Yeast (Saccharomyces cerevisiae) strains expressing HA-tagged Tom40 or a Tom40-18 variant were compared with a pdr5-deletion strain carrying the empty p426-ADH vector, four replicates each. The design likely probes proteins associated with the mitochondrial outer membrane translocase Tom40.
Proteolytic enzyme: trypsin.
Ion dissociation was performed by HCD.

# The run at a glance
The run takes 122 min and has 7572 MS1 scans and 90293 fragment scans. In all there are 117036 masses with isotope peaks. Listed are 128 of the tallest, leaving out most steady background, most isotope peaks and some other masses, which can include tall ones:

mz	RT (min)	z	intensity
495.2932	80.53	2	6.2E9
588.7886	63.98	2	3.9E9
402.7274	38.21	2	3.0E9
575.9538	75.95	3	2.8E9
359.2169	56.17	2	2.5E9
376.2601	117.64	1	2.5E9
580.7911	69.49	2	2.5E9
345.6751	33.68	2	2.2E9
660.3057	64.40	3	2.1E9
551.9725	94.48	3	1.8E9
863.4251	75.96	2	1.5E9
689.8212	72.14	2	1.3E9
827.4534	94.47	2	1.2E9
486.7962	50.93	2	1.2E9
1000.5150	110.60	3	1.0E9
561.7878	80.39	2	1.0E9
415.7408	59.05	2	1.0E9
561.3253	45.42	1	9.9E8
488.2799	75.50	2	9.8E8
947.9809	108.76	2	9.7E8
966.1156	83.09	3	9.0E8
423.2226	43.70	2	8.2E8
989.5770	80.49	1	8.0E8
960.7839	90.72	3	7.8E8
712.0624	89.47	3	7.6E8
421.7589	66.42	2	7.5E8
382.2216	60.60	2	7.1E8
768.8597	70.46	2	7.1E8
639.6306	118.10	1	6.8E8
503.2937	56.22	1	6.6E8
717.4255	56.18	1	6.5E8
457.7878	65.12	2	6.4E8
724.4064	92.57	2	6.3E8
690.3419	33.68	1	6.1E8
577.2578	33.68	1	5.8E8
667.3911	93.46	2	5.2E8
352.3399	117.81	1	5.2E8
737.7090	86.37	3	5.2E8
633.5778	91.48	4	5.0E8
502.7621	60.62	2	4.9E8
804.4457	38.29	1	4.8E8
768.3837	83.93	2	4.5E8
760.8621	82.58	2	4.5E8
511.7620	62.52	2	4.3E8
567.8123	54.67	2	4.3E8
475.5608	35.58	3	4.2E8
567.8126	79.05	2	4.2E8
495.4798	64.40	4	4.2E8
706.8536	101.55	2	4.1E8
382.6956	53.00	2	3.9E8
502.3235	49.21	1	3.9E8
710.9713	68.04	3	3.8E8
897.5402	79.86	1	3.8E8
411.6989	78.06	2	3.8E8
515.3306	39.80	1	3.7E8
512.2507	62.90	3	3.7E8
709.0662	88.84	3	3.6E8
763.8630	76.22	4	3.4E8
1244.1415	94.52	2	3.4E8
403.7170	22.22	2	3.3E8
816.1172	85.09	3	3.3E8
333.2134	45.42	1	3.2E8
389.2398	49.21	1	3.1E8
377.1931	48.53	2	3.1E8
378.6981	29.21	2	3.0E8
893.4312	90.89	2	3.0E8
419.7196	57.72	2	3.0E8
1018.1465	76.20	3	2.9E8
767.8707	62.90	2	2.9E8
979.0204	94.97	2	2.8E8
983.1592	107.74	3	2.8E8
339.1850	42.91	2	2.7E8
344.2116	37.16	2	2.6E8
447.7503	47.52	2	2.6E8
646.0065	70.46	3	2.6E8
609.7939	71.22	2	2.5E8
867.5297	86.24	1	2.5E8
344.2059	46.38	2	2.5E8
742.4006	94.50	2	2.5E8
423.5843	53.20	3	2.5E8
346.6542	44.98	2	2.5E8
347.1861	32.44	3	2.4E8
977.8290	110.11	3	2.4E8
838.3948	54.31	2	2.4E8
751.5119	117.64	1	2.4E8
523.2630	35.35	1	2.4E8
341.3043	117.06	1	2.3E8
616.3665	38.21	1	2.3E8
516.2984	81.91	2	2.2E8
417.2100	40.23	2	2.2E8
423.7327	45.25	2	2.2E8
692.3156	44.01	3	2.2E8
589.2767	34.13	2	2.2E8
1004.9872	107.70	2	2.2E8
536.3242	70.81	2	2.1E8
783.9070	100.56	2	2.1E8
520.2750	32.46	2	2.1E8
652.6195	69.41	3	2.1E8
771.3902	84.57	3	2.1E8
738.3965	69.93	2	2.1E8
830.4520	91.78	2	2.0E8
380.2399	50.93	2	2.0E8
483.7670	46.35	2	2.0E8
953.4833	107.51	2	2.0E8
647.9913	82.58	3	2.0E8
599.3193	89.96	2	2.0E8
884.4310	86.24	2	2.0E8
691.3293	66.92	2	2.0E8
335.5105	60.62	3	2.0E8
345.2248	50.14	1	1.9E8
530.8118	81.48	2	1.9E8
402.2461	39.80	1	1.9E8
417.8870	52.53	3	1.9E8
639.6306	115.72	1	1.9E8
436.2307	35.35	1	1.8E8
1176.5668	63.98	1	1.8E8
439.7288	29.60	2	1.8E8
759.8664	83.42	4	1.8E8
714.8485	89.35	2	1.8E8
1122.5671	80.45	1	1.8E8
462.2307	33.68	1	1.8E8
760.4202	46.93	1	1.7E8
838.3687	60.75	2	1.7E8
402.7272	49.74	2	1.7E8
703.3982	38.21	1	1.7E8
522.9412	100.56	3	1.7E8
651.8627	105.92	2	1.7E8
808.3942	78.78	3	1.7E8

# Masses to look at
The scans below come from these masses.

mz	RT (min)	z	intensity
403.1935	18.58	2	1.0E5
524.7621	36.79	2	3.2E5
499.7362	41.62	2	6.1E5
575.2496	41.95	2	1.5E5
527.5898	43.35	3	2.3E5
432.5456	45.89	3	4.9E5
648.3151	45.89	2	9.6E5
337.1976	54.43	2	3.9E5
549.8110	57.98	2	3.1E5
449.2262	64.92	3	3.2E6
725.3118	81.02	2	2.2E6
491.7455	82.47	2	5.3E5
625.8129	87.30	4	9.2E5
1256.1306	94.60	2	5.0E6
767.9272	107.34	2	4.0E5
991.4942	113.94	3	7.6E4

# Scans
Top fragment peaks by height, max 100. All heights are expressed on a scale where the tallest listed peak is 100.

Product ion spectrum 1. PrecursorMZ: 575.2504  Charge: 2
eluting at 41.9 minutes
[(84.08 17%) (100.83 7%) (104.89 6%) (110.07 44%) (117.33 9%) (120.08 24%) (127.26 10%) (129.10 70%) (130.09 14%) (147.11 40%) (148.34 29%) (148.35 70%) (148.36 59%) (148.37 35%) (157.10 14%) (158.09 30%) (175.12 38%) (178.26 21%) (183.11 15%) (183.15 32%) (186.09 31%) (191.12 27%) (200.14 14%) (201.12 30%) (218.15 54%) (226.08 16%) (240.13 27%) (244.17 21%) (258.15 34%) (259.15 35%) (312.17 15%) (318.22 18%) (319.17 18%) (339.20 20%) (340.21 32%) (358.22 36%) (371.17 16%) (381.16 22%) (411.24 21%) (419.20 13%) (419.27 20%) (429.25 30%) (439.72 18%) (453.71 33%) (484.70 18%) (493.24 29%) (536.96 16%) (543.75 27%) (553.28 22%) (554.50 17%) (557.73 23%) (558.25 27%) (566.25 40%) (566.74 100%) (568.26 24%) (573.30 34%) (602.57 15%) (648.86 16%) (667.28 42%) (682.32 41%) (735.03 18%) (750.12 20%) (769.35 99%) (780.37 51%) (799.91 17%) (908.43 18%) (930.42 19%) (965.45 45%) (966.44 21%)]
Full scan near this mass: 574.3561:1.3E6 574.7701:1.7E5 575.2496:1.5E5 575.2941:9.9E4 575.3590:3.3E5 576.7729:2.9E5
Interpretation: (+42.01)-SNHSEAYGSR - probable, 85%; none of these - unlikely, 15%
Fragment assignments: imm(H) = 110.07, y1-NH3 = 158.09, y1 = 175.12, b2-H2O = 226.08, y3 = 319.17, b3 = 381.16, y8²⁺ = 453.71, y5 = 553.28, precursor-H2O²⁺ = 566.25, precursor-NH3²⁺ = 566.74, y6 = 682.32, y7 = 769.35

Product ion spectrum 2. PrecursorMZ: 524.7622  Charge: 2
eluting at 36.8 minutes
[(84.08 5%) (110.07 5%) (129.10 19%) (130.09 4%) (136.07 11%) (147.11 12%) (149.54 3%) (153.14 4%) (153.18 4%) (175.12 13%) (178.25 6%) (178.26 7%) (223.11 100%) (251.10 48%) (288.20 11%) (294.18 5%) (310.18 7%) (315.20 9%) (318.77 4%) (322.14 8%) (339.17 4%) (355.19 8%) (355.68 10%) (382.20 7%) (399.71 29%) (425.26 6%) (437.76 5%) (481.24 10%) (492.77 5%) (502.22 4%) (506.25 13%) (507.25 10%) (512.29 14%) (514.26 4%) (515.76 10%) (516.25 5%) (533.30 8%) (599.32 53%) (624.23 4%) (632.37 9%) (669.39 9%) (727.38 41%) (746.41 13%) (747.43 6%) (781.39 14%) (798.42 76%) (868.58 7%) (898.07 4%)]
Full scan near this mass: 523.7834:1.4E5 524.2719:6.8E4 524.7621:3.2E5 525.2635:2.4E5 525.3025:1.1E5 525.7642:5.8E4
Interpretation: SYAQSSHIR - confident, 99%
Fragment assignments: imm(H) = 110.07, imm(Y) = 136.07, y1 = 175.12, a2 = 223.11, b2 = 251.10, y2 = 288.20, b3 = 322.14, y6-H2O²⁺ = 355.19, y6-NH3²⁺ = 355.68, y7²⁺ = 399.71, y3 = 425.26, y8²⁺ = 481.24, y4 = 512.29, precursor-H2O²⁺ = 515.76, precursor-NH3²⁺ = 516.25, y5 = 599.32, y6 = 727.38, y7-NH3 = 781.39, y7 = 798.42

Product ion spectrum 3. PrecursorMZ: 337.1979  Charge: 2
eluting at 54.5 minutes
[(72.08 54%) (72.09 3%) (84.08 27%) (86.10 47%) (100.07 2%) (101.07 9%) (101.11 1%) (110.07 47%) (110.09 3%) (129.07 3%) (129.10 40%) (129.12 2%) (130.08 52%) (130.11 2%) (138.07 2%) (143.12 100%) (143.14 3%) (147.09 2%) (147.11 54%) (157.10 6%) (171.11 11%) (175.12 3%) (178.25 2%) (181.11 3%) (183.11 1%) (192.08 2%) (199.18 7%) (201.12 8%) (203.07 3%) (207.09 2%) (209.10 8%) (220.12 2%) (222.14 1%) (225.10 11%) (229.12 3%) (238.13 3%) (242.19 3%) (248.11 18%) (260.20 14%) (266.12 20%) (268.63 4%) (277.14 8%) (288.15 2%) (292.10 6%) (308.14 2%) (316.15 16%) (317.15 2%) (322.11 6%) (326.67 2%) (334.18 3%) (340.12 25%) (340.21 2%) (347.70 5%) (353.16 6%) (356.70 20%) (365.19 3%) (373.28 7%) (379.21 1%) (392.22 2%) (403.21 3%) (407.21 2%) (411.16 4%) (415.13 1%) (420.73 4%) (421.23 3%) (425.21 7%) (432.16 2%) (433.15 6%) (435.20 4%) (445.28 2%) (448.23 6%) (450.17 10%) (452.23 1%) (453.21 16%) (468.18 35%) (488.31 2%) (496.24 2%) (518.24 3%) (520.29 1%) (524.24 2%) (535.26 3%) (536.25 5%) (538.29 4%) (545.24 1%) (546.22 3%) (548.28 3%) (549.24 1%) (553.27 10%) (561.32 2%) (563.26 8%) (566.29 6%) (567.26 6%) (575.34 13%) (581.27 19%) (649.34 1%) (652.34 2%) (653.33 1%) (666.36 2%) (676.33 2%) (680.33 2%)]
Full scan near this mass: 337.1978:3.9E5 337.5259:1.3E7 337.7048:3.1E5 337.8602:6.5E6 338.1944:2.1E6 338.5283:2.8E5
Interpretation: unidentified

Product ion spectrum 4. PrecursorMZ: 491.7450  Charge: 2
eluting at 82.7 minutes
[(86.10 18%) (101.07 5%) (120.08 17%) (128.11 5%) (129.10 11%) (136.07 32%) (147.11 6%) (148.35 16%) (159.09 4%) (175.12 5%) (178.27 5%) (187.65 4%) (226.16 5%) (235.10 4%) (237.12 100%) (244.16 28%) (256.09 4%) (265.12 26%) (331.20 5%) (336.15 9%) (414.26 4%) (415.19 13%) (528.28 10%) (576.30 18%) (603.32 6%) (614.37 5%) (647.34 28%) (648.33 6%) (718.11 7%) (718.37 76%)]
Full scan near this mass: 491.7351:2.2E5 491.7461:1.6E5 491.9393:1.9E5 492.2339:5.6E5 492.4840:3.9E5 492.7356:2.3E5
Interpretation: TYAAGSTSPK - confident, 99%
Fragment assignments: y1-H2O = 129.10, imm(Y) = 136.07, y1 = 147.11, y2-H2O = 226.16, a2 = 237.12, y2 = 244.16, b2 = 265.12, y3 = 331.20, b3 = 336.15, y6 = 576.30, y7 = 647.34, y8 = 718.37

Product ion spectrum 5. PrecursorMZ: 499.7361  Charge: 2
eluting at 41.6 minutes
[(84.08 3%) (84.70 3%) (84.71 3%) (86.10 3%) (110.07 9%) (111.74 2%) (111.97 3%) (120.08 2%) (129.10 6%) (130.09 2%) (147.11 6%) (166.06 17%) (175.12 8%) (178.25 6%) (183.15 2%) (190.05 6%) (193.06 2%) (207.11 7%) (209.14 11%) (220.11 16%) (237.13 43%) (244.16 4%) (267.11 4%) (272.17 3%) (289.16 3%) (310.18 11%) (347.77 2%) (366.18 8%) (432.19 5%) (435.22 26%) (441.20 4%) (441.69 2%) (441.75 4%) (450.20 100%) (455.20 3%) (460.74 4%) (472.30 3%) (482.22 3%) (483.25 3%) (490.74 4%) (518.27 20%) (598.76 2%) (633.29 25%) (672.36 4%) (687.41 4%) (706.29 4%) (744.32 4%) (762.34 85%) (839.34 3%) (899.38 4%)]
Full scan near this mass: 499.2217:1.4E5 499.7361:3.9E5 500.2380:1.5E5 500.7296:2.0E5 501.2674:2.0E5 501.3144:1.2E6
Interpretation: VHEDTQNR - confident, 99%
Fragment assignments: imm(H) = 110.07, y1 = 175.12, a2 = 209.14, b2 = 237.13, internal HE = 267.11, y2 = 289.16, b3 = 366.18, y7-H2O²⁺ = 441.20, y7-NH3²⁺ = 441.69, y7²⁺ = 450.20, y4 = 518.27, y5 = 633.29, y6-H2O = 744.32, y6 = 762.34

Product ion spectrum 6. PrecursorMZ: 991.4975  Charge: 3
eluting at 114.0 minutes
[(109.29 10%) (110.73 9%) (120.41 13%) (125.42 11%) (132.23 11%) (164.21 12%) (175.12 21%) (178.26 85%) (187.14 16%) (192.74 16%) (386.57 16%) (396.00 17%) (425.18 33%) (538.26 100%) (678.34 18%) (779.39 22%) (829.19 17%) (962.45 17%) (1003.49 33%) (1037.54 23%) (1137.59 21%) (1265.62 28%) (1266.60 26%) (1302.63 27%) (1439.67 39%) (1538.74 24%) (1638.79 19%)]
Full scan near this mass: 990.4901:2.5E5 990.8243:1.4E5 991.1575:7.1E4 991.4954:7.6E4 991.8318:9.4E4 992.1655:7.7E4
Interpretation: [-17.0265]-QAAGNLISQGIDALVVC[+71.0371]GGDGSLTGADLFR - probable, 90%
Fragment assignments: y1 = 175.12, b5 = 425.18, b6 = 538.26, y6 = 678.34, y7 = 779.39, y13 = 1265.62, y14 = 1439.67, y15 = 1538.74

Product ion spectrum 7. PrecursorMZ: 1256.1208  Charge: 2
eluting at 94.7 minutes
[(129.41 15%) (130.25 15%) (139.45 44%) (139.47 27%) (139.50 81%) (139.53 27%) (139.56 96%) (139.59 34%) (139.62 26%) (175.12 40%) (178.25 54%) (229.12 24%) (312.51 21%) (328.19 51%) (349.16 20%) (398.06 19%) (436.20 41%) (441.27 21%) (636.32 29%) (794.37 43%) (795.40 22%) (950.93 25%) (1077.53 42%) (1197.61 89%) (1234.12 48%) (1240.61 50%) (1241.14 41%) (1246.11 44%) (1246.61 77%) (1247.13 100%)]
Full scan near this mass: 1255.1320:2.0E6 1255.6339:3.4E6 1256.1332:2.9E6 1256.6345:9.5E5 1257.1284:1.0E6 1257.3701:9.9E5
Interpretation: unknown

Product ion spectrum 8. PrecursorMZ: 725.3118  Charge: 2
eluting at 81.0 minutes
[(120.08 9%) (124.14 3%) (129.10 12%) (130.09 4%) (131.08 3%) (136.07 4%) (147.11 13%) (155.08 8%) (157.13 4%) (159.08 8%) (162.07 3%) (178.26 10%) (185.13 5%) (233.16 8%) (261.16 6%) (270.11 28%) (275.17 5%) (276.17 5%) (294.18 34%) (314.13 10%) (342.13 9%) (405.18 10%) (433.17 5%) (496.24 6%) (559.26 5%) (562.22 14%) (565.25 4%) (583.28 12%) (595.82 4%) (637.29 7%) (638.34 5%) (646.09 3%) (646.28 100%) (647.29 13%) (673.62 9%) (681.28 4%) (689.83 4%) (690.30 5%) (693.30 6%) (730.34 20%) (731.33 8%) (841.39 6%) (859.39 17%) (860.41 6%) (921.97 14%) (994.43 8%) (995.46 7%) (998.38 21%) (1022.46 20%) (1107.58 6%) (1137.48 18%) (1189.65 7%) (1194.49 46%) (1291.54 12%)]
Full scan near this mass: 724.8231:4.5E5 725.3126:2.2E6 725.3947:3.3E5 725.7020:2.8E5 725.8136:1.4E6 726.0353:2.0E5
Interpretation: ASPGDYEFSSDFK - confident, 99%
Fragment assignments: imm(F) = 120.08, y1-H2O = 129.10, y1-NH3 = 130.09, a2 = 131.08, imm(Y) = 136.07, y1 = 147.11, internal PG = 155.08, b2 = 159.08, internal PGD = 270.11, y2 = 294.18, internal PGDY = 433.17, y4 = 496.24, internal PGDYE = 562.22, y5-H2O = 565.25, y5 = 583.28, y11²⁺ = 646.28, y12-NH3²⁺ = 681.28, y6 = 730.34, y7-H2O = 841.39, y7 = 859.39, y8 = 1022.46, y9 = 1137.48, y10 = 1194.49, y11 = 1291.54

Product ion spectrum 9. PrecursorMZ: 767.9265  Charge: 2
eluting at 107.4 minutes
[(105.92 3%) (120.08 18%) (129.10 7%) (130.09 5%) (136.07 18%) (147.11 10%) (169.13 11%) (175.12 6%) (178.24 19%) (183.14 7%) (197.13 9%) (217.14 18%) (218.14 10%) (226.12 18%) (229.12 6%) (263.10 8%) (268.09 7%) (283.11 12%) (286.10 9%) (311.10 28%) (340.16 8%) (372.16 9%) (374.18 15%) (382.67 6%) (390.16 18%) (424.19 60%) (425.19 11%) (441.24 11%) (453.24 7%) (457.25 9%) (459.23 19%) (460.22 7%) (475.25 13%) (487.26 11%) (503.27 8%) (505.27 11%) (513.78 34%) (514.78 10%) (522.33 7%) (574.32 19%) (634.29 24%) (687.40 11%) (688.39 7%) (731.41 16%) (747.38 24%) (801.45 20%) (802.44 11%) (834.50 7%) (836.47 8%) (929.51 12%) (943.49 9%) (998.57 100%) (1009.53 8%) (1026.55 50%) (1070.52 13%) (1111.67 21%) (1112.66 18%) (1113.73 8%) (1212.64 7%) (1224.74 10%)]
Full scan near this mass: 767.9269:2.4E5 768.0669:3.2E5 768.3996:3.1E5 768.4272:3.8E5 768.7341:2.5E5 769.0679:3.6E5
Interpretation: M(+15.99)YILPGIPQLFAR - probable, 90%
Fragment assignments: imm(F) = 120.08, imm(Y) = 136.07, y1 = 175.12, a2 = 283.11, b2 = 311.10, b3 = 424.19, y6 = 731.41, y9 = 998.57, y10 = 1111.67, y11 = 1224.74

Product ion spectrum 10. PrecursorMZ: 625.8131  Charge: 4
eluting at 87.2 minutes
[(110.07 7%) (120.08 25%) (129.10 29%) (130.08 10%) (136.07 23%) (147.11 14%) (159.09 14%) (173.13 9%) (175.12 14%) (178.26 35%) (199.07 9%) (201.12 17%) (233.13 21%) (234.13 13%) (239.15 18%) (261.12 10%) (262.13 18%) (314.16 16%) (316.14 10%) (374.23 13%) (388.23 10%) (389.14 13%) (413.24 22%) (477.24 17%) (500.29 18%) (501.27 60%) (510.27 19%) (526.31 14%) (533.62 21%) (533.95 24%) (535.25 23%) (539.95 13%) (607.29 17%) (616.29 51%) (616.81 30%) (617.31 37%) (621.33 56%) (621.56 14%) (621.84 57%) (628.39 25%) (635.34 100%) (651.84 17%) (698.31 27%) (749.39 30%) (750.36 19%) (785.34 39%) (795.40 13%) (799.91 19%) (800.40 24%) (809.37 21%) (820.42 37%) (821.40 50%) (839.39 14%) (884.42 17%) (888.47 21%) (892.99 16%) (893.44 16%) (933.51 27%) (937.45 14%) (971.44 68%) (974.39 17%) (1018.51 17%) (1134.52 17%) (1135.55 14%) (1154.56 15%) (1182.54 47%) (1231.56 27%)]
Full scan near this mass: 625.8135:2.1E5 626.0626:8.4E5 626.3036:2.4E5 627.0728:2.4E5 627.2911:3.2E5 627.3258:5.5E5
Interpretation: VRPFKFEDIHPYSVSYSWDK - confident, 99%
Fragment assignments: imm(H) = 110.07, b2-NH3²⁺ = 120.08, y1-H2O = 129.10, y1-NH3 = 130.08, imm(Y) = 136.07, y1 = 147.11, imm(W) = 159.09, b2-NH3 = 239.15, b6²⁺ = 388.23, b8-H2O²⁺ = 501.27, b8²⁺ = 510.27, y4 = 535.25, y10-H2O²⁺ = 607.29, y10²⁺ = 616.29, precursor-NH3⁴⁺ = 621.56, b5 = 628.39, b10²⁺ = 635.34, y5 = 698.31, y6 = 785.34, b13-H2O²⁺ = 799.91, b13-NH3²⁺ = 800.40, y7 = 884.42, b15-NH3²⁺ = 893.44, y8 = 971.44, b17-NH3²⁺ = 1018.51, y9 = 1134.52, y10 = 1231.56

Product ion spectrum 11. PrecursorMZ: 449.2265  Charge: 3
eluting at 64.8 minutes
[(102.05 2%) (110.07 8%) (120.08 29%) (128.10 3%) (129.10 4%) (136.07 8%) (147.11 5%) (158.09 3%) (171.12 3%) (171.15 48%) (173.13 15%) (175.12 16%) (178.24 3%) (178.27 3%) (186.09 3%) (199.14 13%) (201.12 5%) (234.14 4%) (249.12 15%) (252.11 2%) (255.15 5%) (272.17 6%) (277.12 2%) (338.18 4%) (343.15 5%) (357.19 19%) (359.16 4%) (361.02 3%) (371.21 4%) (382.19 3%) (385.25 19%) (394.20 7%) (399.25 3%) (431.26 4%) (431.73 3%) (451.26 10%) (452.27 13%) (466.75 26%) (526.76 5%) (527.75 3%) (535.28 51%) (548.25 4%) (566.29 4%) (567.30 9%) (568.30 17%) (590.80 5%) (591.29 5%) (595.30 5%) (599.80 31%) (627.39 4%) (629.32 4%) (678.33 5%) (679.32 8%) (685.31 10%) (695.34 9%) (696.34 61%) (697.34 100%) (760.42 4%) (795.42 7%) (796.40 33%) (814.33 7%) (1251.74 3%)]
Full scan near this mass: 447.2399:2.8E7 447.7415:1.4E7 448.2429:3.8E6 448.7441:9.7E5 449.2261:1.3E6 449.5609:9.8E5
Interpretation: FEHFREDLPR - confident, 99%
Fragment assignments: imm(E) = 102.05, imm(H) = 110.07, imm(F) = 120.08, y1-NH3 = 158.09, y1 = 175.12, a2 = 249.12, y2-NH3 = 255.15, y2 = 272.17, b2 = 277.12, y8³⁺ = 357.19, y3 = 385.25, y7²⁺ = 466.75, y8-NH3²⁺ = 526.76, y8²⁺ = 535.28, y9-H2O²⁺ = 590.80, y9-NH3²⁺ = 591.29, y9²⁺ = 599.80, y5 = 629.32

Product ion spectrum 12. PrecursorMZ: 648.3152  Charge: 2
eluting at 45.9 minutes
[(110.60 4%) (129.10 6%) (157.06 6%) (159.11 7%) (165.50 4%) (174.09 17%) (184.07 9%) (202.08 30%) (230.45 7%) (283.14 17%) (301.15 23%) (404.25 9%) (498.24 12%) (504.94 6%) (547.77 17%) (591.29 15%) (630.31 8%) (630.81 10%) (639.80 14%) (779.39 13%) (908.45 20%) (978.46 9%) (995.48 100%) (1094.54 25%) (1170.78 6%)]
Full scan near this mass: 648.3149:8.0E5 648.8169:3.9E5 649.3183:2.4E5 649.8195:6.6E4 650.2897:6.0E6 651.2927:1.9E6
Interpretation: NSVSENNFKEK - confident, 99%
Fragment assignments: a2 = 174.09, b2-H2O = 184.07, b2 = 202.08, b3-H2O = 283.14, b3 = 301.15, y3 = 404.25, y8²⁺ = 498.24, y9²⁺ = 547.77, y10²⁺ = 591.29, precursor-NH3²⁺ = 639.80, y6 = 779.39, y7 = 908.45, y8-NH3 = 978.46, y8 = 995.48, y9 = 1094.54

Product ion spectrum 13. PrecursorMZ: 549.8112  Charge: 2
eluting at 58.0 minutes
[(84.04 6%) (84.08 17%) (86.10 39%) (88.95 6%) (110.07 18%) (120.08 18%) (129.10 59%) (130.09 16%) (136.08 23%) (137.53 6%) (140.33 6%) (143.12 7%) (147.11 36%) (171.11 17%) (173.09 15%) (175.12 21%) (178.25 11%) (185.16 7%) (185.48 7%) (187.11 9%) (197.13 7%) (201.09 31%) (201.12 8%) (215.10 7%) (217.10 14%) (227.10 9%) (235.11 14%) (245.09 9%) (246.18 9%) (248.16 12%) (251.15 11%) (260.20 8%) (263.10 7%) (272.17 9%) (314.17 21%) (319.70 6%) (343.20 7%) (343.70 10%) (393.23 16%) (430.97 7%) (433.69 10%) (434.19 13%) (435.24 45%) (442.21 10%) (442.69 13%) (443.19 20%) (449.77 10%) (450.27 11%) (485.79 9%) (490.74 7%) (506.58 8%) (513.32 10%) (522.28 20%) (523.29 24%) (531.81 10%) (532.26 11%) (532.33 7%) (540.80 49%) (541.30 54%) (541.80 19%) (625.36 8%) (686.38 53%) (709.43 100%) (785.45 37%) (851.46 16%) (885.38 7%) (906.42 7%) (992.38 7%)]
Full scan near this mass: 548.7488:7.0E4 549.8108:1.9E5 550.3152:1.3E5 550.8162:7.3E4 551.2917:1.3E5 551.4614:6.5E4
Interpretation: EAIVHSLTTK - confident, 98%
Fragment assignments: imm(E-H2O) = 84.04, imm(K-NH3) = 84.08, imm(L/I) = 86.10, imm(H) = 110.07, y1-H2O = 129.10, y1-NH3 = 130.09, y1 = 147.11, a2 = 173.09, b2 = 201.09, y2 = 248.16, b3 = 314.17, y6²⁺ = 343.70, y7²⁺ = 393.23, y8²⁺ = 449.77, y8²⁺ M+1 = 450.27, precursor-H2O²⁺ = 540.80, precursor-H2O²⁺ M+1 = 541.30, y6 = 686.38, y7 = 785.45, b8 = 851.46

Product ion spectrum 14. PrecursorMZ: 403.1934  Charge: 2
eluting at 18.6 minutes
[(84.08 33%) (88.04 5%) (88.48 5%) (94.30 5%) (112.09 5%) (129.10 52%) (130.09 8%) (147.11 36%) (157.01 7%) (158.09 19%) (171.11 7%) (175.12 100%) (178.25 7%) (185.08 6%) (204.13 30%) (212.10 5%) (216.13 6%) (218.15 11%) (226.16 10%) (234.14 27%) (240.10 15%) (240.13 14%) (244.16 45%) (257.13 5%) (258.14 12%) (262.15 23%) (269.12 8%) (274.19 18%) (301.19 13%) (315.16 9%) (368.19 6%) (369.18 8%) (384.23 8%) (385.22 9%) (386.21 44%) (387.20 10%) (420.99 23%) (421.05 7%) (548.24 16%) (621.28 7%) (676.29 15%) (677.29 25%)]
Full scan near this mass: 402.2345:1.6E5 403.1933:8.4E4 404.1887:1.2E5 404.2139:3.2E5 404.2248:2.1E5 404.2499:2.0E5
Interpretation: KEGNDSR - confident, 98%
Fragment assignments: imm(K-NH3) = 84.08, imm(R-NH3) = 112.09, y1-NH3 = 158.09, y1 = 175.12, b2-H2O = 240.13, b2 = 258.14, y2 = 262.15, b3 = 315.16, y5 = 548.24, y6 = 677.29

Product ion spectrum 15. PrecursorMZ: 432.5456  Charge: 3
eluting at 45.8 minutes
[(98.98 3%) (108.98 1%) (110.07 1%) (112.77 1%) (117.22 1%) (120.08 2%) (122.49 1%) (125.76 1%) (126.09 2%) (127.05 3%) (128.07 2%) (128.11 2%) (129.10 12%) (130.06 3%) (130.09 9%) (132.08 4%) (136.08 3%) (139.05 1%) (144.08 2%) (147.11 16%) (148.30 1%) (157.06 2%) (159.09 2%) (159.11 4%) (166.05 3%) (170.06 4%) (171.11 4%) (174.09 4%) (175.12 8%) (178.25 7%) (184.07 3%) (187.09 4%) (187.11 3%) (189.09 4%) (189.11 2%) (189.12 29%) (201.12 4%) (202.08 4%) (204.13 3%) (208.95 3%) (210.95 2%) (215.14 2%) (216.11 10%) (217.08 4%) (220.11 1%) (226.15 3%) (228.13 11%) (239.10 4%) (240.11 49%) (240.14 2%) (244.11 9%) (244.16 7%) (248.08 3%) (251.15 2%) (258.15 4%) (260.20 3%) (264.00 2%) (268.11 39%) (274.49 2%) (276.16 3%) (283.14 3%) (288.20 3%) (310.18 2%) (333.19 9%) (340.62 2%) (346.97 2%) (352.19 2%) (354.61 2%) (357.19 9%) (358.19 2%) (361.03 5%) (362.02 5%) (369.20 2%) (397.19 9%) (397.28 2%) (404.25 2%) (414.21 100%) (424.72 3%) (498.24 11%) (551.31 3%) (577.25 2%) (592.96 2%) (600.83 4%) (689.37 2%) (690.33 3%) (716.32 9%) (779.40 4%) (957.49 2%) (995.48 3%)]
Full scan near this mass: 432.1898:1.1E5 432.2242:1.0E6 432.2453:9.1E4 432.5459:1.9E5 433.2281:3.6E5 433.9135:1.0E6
The same neutral mass as scan 12, in a different charge state and at about the same time. The peaks in common include that scan's b2, y3, y6, y8 and y8²⁺.
Interpretation: NSVSENNFKEK - probable, 90%
Fragment assignments: imm(F) = 120.08, y1-H2O = 129.10, y1-NH3 = 130.09, y1 = 147.11, a2 = 174.09, b2-H2O = 184.07, b2 = 202.08, y2-H2O = 258.15, y2 = 276.16, b3-H2O = 283.14, y5²⁺ = 333.19, y3 = 404.25, y8²⁺ = 498.24, y4 = 551.31, y6 = 779.40, y8 = 995.48

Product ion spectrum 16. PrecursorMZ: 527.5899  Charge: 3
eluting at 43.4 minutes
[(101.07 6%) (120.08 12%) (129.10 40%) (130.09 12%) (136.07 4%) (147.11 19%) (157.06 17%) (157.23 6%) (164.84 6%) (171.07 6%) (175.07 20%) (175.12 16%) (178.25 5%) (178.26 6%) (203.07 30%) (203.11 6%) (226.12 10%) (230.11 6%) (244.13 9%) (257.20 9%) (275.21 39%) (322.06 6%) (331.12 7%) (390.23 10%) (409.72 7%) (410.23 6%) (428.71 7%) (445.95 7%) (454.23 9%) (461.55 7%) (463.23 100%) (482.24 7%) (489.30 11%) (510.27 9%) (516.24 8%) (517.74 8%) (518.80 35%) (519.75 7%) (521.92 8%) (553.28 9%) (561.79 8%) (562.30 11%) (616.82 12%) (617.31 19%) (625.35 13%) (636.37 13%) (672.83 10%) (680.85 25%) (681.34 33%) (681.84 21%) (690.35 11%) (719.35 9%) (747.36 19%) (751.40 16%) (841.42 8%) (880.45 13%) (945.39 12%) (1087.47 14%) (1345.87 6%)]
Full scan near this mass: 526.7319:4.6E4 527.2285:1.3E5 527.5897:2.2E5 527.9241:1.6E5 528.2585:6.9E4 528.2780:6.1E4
Interpretation: SDQQNKEDFVDKK - confident, 99%
Fragment assignments: imm(Q) = 101.07, imm(F) = 120.08, y1-H2O = 129.10, y1-NH3 = 130.09, y1 = 147.11, a2 = 175.07, b2 = 203.07, internal DK = 244.13, y2-H2O = 257.20, y2 = 275.21, b3 = 331.12, y3 = 390.23, y4 = 489.30, y9-NH3²⁺ = 553.28, y9²⁺ = 561.79, y10-H2O²⁺ = 616.82, y10-NH3²⁺ = 617.31, y5 = 636.37, y11-H2O²⁺ = 680.85, y11-NH3²⁺ = 681.34, y12²⁺ = 747.36, y6 = 751.40, b8 = 945.39

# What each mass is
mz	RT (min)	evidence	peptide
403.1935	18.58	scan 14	KEGNDSR
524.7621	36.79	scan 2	SYAQSSHIR
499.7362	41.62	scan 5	VHEDTQNR
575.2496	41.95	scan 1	(+42.01)-SNHSEAYGSR
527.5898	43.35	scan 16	SDQQNKEDFVDKK
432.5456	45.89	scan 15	NSVSENNFKEK
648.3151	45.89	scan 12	NSVSENNFKEK
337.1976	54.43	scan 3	unknown
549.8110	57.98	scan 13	EAIVHSLTTK
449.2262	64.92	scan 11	FEHFREDLPR
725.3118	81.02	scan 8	ASPGDYEFSSDFK
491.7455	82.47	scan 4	TYAAGSTSPK
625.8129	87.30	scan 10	VRPFKFEDIHPYSVSYSWDK
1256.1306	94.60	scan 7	unknown
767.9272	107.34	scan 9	M(+15.99)YILPGIPQLFAR
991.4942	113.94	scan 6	[-17.0265]-QAAGNLISQGIDALVVC[+71.0371]GGDGSLTGADLFR